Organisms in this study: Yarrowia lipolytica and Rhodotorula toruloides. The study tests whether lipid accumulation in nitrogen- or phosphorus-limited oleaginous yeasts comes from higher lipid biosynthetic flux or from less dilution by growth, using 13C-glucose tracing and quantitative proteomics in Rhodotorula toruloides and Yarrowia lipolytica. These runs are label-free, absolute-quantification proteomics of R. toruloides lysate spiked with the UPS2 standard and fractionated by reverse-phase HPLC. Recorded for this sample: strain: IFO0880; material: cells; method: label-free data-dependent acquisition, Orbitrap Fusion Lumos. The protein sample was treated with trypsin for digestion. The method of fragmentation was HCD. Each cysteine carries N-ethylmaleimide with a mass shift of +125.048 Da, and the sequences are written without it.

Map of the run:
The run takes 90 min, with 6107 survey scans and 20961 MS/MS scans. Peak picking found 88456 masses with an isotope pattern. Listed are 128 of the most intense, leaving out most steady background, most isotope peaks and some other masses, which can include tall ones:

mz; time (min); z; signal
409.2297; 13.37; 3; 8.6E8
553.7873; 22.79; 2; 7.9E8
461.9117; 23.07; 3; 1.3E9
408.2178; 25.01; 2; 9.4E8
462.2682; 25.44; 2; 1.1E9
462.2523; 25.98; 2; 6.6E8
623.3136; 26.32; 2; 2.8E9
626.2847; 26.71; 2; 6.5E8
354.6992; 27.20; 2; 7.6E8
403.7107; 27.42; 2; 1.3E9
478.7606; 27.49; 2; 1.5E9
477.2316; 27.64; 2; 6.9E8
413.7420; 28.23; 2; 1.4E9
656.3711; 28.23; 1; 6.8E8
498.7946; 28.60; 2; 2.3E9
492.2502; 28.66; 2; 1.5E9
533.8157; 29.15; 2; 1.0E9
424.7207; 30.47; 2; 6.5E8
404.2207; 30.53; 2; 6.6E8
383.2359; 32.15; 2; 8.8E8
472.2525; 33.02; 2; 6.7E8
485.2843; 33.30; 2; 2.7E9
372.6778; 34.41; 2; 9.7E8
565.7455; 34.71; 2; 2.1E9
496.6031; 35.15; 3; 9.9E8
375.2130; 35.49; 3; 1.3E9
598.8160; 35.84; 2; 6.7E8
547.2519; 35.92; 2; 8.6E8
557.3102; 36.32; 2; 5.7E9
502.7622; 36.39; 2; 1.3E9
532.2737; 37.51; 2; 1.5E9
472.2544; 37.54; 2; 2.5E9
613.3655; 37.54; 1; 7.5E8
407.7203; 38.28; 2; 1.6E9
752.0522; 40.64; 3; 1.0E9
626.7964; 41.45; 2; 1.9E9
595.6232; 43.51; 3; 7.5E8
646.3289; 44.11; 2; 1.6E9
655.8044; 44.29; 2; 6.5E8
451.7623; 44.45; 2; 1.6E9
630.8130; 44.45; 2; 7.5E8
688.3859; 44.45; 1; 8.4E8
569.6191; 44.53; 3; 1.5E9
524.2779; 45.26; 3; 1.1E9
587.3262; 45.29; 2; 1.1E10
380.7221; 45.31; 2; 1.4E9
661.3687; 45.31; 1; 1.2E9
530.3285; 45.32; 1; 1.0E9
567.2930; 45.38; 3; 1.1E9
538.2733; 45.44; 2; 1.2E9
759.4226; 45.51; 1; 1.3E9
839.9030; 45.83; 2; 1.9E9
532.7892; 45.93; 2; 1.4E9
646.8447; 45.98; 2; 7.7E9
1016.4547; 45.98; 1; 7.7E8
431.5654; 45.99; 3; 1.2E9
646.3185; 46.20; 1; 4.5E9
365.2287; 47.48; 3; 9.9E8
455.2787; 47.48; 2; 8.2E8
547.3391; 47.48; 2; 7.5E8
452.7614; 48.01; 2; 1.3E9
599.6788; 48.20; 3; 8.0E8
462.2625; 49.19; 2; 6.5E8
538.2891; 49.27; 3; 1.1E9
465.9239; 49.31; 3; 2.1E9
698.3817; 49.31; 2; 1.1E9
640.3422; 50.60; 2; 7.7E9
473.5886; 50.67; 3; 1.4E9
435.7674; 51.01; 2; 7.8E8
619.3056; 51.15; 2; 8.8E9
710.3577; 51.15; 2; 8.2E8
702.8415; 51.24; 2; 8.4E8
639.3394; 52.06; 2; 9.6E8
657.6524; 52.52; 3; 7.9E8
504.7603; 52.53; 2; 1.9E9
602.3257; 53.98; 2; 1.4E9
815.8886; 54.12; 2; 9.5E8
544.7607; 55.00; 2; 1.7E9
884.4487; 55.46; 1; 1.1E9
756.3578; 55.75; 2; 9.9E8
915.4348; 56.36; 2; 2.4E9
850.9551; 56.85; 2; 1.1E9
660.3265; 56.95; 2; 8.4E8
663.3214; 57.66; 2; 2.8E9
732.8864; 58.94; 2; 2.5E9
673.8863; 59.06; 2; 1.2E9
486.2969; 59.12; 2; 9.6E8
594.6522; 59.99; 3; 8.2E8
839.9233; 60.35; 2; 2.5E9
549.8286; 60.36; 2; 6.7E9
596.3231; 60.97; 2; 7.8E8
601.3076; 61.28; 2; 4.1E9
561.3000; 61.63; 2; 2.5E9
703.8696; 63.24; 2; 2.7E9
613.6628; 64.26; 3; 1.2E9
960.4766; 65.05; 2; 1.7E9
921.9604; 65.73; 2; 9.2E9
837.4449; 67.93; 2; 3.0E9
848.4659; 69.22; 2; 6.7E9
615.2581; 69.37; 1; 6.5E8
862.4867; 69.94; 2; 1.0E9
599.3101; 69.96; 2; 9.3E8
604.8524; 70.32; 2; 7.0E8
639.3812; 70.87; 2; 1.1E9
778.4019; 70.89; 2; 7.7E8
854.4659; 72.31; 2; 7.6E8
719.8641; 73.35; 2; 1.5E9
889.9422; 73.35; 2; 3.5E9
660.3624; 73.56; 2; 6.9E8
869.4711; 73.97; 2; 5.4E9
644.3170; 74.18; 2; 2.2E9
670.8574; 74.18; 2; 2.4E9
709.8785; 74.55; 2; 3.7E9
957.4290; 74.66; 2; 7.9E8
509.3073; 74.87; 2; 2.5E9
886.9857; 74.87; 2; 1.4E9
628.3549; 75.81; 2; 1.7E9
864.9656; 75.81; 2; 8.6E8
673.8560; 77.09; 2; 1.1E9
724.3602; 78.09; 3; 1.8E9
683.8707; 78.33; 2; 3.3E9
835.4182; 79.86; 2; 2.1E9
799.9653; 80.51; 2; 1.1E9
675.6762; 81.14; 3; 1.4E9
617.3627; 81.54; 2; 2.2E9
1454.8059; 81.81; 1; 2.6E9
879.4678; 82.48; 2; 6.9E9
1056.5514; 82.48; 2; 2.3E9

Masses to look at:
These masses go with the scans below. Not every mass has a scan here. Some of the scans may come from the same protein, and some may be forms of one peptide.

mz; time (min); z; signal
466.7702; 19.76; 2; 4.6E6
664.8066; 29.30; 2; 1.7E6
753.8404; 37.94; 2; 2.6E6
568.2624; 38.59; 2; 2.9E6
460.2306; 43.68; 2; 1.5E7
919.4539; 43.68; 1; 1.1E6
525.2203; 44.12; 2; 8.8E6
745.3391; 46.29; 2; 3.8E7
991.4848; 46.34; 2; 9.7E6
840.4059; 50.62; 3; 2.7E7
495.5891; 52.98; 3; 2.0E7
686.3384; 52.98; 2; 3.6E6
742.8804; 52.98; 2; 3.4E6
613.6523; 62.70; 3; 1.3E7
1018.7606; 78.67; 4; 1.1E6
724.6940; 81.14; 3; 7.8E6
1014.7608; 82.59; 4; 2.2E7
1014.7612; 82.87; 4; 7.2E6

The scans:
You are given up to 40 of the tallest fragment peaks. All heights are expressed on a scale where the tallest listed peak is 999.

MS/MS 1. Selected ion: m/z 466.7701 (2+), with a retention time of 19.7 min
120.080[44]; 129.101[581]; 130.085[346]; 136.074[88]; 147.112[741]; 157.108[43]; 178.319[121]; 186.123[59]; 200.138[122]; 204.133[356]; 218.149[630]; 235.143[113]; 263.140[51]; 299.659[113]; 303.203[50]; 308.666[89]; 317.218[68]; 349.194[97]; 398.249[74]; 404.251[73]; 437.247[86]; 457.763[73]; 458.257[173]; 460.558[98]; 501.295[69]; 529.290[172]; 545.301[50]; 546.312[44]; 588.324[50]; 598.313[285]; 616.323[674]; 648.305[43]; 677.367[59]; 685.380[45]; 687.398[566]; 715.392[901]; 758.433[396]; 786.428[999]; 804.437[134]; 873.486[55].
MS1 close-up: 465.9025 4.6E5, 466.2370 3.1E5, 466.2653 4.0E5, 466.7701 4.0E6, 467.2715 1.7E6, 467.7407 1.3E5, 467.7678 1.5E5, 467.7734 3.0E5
Candidate sequences:
1) RVAAMSVAK	almost certain
Peaks accounted for:
b8 786.428
b7 715.392
y1 147.112
b6 616.323
y2 218.149
y1-H2O 129.101
a7 687.398
y8-H2O 758.433
y1-NH3 130.085
b6-H2O 598.313
p-NH3(2+) 458.257
b5 529.290
y2-H2O 200.138
b6-H2O(2+) 299.659
b7-H2O(2+) 349.194
b6(2+) 308.666
b4 398.249
p-H2O(2+) 457.763
y4 404.251
a5 501.295
y3 317.218
y7 677.367
y6-H2O 588.324

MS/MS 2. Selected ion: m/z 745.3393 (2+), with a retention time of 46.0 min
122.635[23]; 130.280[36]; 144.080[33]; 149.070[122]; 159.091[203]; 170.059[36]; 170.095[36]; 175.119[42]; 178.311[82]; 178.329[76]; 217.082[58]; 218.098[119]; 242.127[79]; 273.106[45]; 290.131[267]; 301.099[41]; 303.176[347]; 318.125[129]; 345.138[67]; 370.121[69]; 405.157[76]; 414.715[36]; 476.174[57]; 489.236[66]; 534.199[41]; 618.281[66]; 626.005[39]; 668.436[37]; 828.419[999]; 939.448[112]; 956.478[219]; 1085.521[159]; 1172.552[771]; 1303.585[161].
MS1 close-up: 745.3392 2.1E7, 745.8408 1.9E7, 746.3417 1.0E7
Candidate sequences:
1) WMSEQPLEADQR	almost certain
Peaks accounted for:
y7 828.419
y10 1172.552
y2 303.176
a2 290.131
y8 956.478
W immonium 159.091
y11 1303.585
y9 1085.521
b2 318.125
y8-NH3 939.448
b3 405.157
int SEQ 345.138
y4 489.236
y5 618.281
int SE 217.082
y1 175.119
b4 534.199
y7(2+) 414.715

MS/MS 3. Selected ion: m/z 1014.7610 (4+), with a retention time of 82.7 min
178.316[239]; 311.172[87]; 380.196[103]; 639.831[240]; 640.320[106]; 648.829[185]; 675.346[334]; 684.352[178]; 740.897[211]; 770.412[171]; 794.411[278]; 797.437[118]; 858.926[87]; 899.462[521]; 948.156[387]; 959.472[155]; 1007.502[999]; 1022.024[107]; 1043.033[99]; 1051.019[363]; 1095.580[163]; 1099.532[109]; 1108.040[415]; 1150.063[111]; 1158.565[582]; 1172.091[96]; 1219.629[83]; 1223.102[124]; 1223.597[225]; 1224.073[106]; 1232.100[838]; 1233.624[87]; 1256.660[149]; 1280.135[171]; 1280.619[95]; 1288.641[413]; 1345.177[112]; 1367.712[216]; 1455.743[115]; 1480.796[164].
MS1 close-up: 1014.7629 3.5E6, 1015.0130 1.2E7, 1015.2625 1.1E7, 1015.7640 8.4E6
Candidate sequences:
1) RITEAAQEPVNSAILFTNSPEANVNAVLADRDLEEMK	highly likely
Peaks accounted for:
y18(2+) 1007.502
y22(2+) 1232.100
y21(2+) 1158.565
b8 899.462
y20(2+) 1108.040
y23(2+) 1288.641
y19(2+) 1051.019
b13-H2O(2+) 675.346
b12-H2O(2+) 639.831
y22-NH3(2+) 1223.597
b13 1367.712
b14(2+) 740.897
b12(2+) 648.829
b13(2+) 684.352
b7 770.412
y23-NH3(2+) 1280.135
b14 1480.796
b10 1095.580
y22-H2O(2+) 1223.102
b15(2+) 797.437
y24(2+) 1345.177
y21-NH3(2+) 1150.063
y20-NH3(2+) 1099.532
b19(2+) 1022.024
b12-NH3(2+) 640.320
y15(2+) 858.926
int PVN 311.172

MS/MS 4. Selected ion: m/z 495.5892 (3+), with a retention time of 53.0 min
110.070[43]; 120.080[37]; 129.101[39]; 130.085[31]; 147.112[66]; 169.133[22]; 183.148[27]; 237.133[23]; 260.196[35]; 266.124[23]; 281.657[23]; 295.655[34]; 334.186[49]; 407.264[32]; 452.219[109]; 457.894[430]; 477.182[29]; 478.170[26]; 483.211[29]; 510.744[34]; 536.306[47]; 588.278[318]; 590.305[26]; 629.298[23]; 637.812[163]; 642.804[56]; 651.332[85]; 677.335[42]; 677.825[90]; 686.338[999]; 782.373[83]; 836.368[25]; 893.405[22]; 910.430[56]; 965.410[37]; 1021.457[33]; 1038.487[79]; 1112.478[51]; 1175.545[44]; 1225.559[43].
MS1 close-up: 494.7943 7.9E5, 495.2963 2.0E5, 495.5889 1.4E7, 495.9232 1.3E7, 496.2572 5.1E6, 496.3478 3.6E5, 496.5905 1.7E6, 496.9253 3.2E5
Candidate sequences:
1) LPVHQQMDEFLK	almost certain
Peaks accounted for:
y11(2+) 686.338
y11(3+) 457.894
y9(2+) 588.278
y10(2+) 637.812
y11-NH3(2+) 677.825
y5 651.332
y6 782.373
y8 1038.487
y1 147.112
y7 910.430
int PVH 334.186
y4 536.306
y9 1175.545
H immonium 110.070
b10 1225.559
y11-H2O(2+) 677.335
y1-H2O 129.101
F immonium 120.080
y2 260.196
y8-H2O(2+) 510.744
y8-NH3 1021.457
y3 407.264
y1-NH3 130.085
a2 183.148
int PVHQQ 590.305
int HQ 266.124
int VH 237.133
y10-NH3(2+) 629.298
y7-NH3 893.405

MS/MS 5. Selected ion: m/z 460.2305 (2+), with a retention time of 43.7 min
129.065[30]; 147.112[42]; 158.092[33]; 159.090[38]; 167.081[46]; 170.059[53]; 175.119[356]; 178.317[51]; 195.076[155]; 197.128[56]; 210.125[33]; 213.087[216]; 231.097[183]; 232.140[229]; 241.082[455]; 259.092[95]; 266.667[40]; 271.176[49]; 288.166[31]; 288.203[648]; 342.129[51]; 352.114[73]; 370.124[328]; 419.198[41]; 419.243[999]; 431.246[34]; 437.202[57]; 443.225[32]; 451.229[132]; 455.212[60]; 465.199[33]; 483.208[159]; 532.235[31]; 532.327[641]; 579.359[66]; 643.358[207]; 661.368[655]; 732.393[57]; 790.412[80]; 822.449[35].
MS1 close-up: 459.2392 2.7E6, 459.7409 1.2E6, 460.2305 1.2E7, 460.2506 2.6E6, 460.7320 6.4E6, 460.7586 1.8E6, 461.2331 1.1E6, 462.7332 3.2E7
Candidate sequences:
1) EEELMLR	almost certain
Peaks accounted for:
y3 419.243
y5 661.368
y2 288.203
y4 532.327
b2-H2O 241.082
y1 175.119
b3-H2O 370.124
y5-H2O 643.358
a2 231.097
b4-H2O 483.208
p-H2O(2+) 451.229
b2 259.092
y6 790.412
y2-NH3 271.176
y4(2+) 266.667
y1-NH3 158.092

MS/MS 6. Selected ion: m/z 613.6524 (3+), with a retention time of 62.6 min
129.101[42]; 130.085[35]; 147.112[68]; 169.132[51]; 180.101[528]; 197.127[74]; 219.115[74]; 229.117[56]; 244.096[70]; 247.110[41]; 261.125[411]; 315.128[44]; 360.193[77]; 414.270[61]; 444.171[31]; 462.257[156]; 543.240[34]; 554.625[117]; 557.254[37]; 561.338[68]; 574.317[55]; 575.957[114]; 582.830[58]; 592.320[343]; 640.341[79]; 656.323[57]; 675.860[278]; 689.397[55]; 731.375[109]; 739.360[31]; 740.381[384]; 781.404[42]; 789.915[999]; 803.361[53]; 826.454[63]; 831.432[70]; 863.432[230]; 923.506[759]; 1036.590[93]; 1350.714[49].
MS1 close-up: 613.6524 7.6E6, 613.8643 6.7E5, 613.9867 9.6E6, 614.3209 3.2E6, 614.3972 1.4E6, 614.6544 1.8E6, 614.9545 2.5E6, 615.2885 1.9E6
Candidate sequences:
1) IM[Oxidation]VEADQLPHQFGPLK	almost certain
Peaks accounted for:
y14(2+) 789.915
y8 923.506
b2 261.125
y13(2+) 740.381
p-CH4SO(3+) 592.320
y12(2+) 675.860
y15(2+) 863.432
y8(2+) 462.257
y15(3+) 575.957
y13-H2O(2+) 731.375
y9 1036.590
y11(2+) 640.341
b3 360.193
b2-CH4SO 197.127
int M[Oxidation]V-CO 219.115
y15-CH4SO(2+) 831.432
y5 561.338
y1 147.112
y7 826.454
y4 414.270
y10(2+) 582.830
int VE 229.117
y10-NH3(2+) 574.317
y6 689.397
b7 803.361
y12 1350.714
int ADQ 315.128
y1-H2O 129.101
y14-NH3(2+) 781.404
int M[Oxidation]V 247.110
y1-NH3 130.085
int EADQ 444.171
b7-CH4SO 739.360

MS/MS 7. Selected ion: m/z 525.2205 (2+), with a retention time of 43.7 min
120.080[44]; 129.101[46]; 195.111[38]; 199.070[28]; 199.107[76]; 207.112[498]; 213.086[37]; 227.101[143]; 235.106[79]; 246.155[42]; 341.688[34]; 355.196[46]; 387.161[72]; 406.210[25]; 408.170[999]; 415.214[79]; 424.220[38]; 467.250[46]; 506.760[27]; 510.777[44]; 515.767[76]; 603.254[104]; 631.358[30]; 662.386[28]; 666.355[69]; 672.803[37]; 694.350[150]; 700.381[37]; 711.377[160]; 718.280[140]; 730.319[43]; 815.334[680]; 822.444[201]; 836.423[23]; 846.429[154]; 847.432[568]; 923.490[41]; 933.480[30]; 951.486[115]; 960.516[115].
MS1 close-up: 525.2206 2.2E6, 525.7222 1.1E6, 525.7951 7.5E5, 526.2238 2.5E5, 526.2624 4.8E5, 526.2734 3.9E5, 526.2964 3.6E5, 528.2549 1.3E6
Candidate sequences:
1) SFPDCEAR	highly likely
Peaks accounted for:
y6(2+) 408.170
y6 815.334
a2 207.112
y5 718.280
y4 603.254
b2 235.106
F immonium 120.080
y2 246.155
int PD 213.086

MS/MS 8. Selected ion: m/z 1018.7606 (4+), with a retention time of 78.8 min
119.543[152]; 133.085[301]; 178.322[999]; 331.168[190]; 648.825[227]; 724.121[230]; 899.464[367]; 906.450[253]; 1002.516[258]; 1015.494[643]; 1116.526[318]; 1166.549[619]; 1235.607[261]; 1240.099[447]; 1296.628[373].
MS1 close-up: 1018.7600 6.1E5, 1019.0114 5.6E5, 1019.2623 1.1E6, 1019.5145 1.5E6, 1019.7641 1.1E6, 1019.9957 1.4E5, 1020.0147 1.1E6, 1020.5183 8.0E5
Against scan 3, this peptide measures about 16.00 Da heavier. The peaks in common include scan 3's b8 and b12(2+). Shifted by that mass, divided by the ion's charge: scan 3's y18(2+) to 1015.494, y21(2+) to 1166.549, y22(2+) to 1240.099.
Candidate sequences:
1) RITEAAQEPVNSAILFTNSPEANVNAVLADRDLEEM[Oxidation]K	about even
Peaks accounted for:
y18(2+) 1015.494
y21(2+) 1166.549
y22(2+) 1240.099
b12 1296.628
b8 899.464
y10 1235.607
b12(2+) 648.825

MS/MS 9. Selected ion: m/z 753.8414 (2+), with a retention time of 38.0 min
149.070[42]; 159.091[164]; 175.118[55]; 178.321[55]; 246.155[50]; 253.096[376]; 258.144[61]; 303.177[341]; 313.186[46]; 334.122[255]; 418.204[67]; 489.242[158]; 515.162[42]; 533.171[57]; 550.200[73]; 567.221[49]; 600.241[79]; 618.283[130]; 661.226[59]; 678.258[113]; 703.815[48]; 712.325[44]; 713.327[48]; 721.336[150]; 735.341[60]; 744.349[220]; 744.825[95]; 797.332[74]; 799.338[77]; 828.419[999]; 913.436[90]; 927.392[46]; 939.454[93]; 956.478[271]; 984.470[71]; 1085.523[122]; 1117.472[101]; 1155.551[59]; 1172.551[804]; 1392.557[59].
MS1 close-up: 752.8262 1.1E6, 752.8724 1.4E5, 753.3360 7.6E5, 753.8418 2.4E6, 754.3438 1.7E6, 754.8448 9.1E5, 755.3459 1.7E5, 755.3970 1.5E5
Candidate sequences:
1) WM[Oxidation]SEQPLEADQR at M+1	more likely than not
2) W[Oxidation]MSEQPLEADQR at M+1	less likely
Too few site-determining ions to place the modification firmly.
Peaks accounted for, taking the likeliest candidate:
y7 828.419
y10 1172.551
y2 303.177
y8 956.478
b2 334.122
W immonium 159.091
y4 489.242
p-CH4SO(2+) 721.336
y5 618.283
y9 1085.523
b5 678.258
p-NH3(2+) 744.825
y8-NH3 939.454
b4 550.200
y3 418.204
b5-NH3 661.226
y1 175.118

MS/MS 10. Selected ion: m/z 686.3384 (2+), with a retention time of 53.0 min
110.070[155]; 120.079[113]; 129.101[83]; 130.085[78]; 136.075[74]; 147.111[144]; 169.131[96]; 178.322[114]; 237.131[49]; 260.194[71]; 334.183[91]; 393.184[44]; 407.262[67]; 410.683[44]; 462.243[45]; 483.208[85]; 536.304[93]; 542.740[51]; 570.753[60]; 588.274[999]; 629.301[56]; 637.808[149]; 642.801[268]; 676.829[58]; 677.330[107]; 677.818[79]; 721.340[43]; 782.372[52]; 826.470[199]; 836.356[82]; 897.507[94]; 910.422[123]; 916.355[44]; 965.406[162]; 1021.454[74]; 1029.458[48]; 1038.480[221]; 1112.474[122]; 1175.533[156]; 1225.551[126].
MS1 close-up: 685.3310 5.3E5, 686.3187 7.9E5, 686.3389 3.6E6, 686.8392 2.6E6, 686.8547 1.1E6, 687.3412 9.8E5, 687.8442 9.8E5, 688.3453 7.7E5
Compared with scan 4, the neutral mass is about 113.08 Da lighter. The two peak together, so the shorter may have broken off the longer in the ion source. Shared peaks include scan 4's y3, y4, y6, y7, y8, y9, y9(2+) and y10(2+). Moved by the same mass: that scan's b10 to 1112.474 (b9 here).
Candidate sequences:
1) PVHQQMDEFLK	almost certain
Peaks accounted for:
y9(2+) 588.274
y8 1038.480
b8 965.406
y9 1175.533
H immonium 110.070
y10(2+) 637.808
y1 147.111
b10 1225.551
y7 910.422
b9 1112.474
F immonium 120.079
p-H2O(2+) 677.330
a2 169.131
y4 536.304
b3 334.183
b8(2+) 483.208
y1-H2O 129.101
b7 836.356
p-NH3(2+) 677.818
y1-NH3 130.085
y8-NH3 1021.454
y2 260.194
y3 407.262
y10-NH3(2+) 629.301
y6 782.372
int VH 237.131
b4 462.243
b6 721.340

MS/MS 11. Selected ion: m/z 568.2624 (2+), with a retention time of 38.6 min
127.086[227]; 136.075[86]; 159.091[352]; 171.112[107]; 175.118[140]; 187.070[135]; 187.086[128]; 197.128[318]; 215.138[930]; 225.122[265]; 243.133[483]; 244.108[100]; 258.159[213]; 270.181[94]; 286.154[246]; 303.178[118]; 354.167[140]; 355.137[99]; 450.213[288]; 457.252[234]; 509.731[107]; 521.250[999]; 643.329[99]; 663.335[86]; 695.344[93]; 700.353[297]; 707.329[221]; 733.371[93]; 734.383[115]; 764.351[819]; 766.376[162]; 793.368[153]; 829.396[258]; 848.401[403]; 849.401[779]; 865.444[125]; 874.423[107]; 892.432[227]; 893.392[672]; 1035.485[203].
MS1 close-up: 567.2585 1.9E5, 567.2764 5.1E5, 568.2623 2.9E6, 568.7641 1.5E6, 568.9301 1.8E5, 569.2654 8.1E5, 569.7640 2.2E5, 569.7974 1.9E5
Candidate sequences:
1) ELEGWAM[Oxidation]QR	almost certain
Peaks accounted for:
y4 521.250
a2 215.138
y6 764.351
y7 893.392
b2 243.133
W immonium 159.091
y6-CH4SO 700.353
y3 450.213
b2-H2O 225.122
y7-CH4SO 829.396
y2-NH3 286.154
y4-CH4SO 457.252
y5 707.329
y5(2+) 354.167
y1 175.118
int EG 187.070
y2 303.178
int GW 244.108
y5-CH4SO 643.329

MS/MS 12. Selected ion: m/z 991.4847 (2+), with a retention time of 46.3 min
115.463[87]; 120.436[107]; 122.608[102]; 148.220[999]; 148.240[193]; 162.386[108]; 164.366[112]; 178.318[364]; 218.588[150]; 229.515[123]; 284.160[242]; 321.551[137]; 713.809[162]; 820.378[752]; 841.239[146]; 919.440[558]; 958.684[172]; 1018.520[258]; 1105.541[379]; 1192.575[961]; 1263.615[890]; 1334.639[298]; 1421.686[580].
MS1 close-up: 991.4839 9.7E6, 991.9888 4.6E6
Candidate sequences:
1) STIASTSAASSVVGEDSASVR	highly likely
Peaks accounted for:
y12 1192.575
y13 1263.615
y8 820.378
y15 1421.686
y9 919.440
y11 1105.541
y14 1334.639
y10 1018.520
b3-H2O 284.160

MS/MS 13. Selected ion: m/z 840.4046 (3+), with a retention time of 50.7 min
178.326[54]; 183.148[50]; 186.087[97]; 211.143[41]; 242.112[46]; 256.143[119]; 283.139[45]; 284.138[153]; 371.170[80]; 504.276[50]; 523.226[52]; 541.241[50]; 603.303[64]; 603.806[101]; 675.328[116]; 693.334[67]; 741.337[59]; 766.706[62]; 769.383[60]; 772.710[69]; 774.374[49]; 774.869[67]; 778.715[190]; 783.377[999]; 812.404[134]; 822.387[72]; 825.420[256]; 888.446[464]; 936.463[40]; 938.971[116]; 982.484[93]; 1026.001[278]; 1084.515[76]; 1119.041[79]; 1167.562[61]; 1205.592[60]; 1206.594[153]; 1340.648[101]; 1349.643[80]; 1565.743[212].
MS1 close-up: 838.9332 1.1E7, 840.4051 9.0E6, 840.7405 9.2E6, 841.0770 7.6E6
Candidate sequences:
1) ANPWSSTPIPQGAQMQPSHGAQTK	highly likely
Peaks accounted for:
y15(2+) 783.377
y17(2+) 888.446
y20(2+) 1026.001
y8 825.420
y15 1565.743
y22(3+) 778.715
int PW 284.138
int PW-CO 256.143
y18(2+) 938.971
b2 186.087
y19(2+) 982.484
int PWS 371.170
y21(2+) 1119.041
y10 1084.515
y15-NH3(2+) 774.869
y22(2+) 1167.562
int PI-CO 183.148
y5 504.276
y15-H2O(2+) 774.374
b3 283.139
int PI 211.143
b9-H2O 936.463

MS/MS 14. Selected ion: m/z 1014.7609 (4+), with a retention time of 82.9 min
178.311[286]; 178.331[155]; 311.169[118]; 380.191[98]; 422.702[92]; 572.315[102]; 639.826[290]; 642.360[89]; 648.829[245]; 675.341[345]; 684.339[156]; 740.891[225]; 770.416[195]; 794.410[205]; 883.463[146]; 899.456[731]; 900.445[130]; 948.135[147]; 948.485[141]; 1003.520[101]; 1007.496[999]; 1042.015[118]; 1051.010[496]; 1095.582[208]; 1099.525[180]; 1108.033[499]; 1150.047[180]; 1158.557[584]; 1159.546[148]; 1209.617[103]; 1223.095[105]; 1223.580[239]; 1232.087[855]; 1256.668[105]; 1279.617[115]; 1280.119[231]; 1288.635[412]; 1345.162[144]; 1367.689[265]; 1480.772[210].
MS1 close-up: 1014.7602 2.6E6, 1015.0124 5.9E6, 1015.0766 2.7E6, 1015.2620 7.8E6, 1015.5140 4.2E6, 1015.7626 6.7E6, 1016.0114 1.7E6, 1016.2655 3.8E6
The same precursor as scan 3 and at about the same time. The peaks in common include scan 3's b14(2+), y18(2+), y19(2+), y20(2+), y21(2+), y22(2+), y23(2+) and y24(2+).
Candidate sequences:
1) RITEAAQEPVNSAILFTNSPEANVNAVLADRDLEEMK	highly likely
Peaks accounted for:
y18(2+) 1007.496
y22(2+) 1232.087
b8 899.456
y21(2+) 1158.557
y20(2+) 1108.033
y19(2+) 1051.010
y23(2+) 1288.635
b13-H2O(2+) 675.341
b12-H2O(2+) 639.826
b13 1367.689
b12(2+) 648.829
y22-NH3(2+) 1223.580
y23-NH3(2+) 1280.119
b14(2+) 740.891
b14 1480.772
b10 1095.582
b7 770.416
y20-NH3(2+) 1099.525
y21-NH3(2+) 1150.047
y24(2+) 1345.162
y19-H2O(2+) 1042.015
int PVN 311.169
b12-NH3 1279.617
y22-H2O(2+) 1223.095
b11 1209.617
b6 642.360

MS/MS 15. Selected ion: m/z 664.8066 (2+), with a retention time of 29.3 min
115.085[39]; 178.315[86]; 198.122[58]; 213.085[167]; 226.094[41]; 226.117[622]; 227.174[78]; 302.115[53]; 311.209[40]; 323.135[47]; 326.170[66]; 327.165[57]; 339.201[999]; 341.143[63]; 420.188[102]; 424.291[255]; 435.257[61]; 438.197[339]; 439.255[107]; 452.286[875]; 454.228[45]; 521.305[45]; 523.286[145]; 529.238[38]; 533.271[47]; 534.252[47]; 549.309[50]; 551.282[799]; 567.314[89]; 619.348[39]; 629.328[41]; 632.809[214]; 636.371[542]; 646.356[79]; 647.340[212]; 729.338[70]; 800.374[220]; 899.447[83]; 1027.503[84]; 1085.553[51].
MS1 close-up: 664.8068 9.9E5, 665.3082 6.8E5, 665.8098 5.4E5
Candidate sequences:
1) PGM[Oxidation]QVACTQPR	more likely than not
2) P[Oxidation]GMQVACTQPR	less likely
Too few site-determining ions to place the modification firmly.
Peaks accounted for, taking the likeliest candidate:
y6 800.374
p-CH4SO(2+) 632.809
y8 1027.503
y7 899.447
y5 729.338
b3 302.115
b5 529.238

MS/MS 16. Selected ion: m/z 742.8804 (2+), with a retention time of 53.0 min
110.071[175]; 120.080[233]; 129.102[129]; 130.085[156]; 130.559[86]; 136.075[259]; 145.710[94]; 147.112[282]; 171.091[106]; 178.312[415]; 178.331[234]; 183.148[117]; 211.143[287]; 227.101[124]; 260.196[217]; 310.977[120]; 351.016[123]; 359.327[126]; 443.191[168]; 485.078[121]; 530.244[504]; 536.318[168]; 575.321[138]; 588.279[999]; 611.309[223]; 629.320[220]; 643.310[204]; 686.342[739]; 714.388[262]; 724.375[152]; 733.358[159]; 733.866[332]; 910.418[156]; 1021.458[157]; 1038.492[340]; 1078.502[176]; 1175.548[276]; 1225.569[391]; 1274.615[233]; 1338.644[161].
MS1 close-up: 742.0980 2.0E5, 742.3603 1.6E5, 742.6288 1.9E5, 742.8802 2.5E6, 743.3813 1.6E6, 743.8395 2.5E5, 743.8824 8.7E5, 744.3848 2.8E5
The same neutral mass as scan 4, in a different charge state and at about the same time. Shared peaks include that scan's y1, y2, y4, y7, y8, y9, y9(2+) and y11(2+).
Candidate sequences:
1) LPVHQQMDEFLK	almost certain
Peaks accounted for:
y9(2+) 588.279
y11(2+) 686.342
b10 1225.569
y8 1038.492
p-H2O(2+) 733.866
b2 211.143
y1 147.112
y9 1175.548
y10 1274.615
F immonium 120.080
y2 260.196
b9 1078.502
H immonium 110.071
y4 536.318
b11 1338.644
y8-NH3 1021.458
y1-NH3 130.085
y7 910.418
b5 575.321
y1-H2O 129.102
a2 183.148

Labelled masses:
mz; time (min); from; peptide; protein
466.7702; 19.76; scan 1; RVAAMSVAK; RNA helicase (A0A2T0AD62)
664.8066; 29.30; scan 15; PGM[Oxidation]QVACTQPR (uncertain); RNA helicase (A0A2T0AD62), if the peptide is right
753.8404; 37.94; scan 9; WM[Oxidation]SEQPLEADQR at M+1 (site uncertain); Mitochondrial import inner membrane translocase subunit TIM54 (A0A0K3CEP4)
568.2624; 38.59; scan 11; ELEGWAM[Oxidation]QR; Mitochondrial import inner membrane translocase subunit TIM54 (A0A0K3CEP4)
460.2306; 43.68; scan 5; EEELMLR; Mitochondrial import inner membrane translocase subunit TIM54 (A0A0K3CEP4)
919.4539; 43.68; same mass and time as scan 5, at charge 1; EEELMLR; Mitochondrial import inner membrane translocase subunit TIM54 (A0A0K3CEP4)
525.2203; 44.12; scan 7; SFPDCEAR; RNA helicase (A0A2T0AD62)
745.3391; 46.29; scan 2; WMSEQPLEADQR; Mitochondrial import inner membrane translocase subunit TIM54 (A0A0K3CEP4)
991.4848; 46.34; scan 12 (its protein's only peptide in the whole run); STIASTSAASSVVGEDSASVR; BY PROTMAP: gi|472585839|gb|EMS23381.1| R3H domain containing protein [Rhodosporidium toruloides NP11] gi|647395767|emb|CDR37452.1| RHTO0S02e15038g1_1 [Rhodosporidium toruloides] (A0A0K3CCJ3) (rests on one peptide)
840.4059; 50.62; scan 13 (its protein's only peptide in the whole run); ANPWSSTPIPQGAQMQPSHGAQTK; FGENESH: predicted gene_10.80 protein (A0A0K3CL19) (rests on one peptide)
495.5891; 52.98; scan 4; LPVHQQMDEFLK; RNA helicase (A0A2T0AD62)
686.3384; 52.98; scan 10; PVHQQMDEFLK; RNA helicase (A0A2T0AD62)
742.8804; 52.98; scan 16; LPVHQQMDEFLK; RNA helicase (A0A2T0AD62)
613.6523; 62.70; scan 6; IM[Oxidation]VEADQLPHQFGPLK; RNA helicase (A0A2T0AD62)
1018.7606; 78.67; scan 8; RITEAAQEPVNSAILFTNSPEANVNAVLADRDLEEM[Oxidation]K (uncertain); Mitochondrial import inner membrane translocase subunit TIM54 (A0A0K3CEP4), if the peptide is right
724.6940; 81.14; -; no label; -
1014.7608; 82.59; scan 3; RITEAAQEPVNSAILFTNSPEANVNAVLADRDLEEMK; Mitochondrial import inner membrane translocase subunit TIM54 (A0A0K3CEP4)
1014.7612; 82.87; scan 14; RITEAAQEPVNSAILFTNSPEANVNAVLADRDLEEMK; Mitochondrial import inner membrane translocase subunit TIM54 (A0A0K3CEP4)

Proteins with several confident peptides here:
- Scans 1, 4, 6, 7, 10 and 16: 5 peptides of RNA helicase (AAT19DRAFT_12967, A0A2T0AD62). These scans cover residues 84-95, 143-151, 316-331 and 721-728 of its 825 residues. Scan 15 may belong here too.
- Scans 2, 3, 5, 9, 11 and 14: 4 peptides of Mitochondrial import inner membrane translocase subunit TIM54 (FGENESH: predicted gene_7.435, A0A0K3CEP4). These scans cover residues 93-104, 166-202, 260-266 and 523-531 of its 596 residues. Scan 8 may belong here too.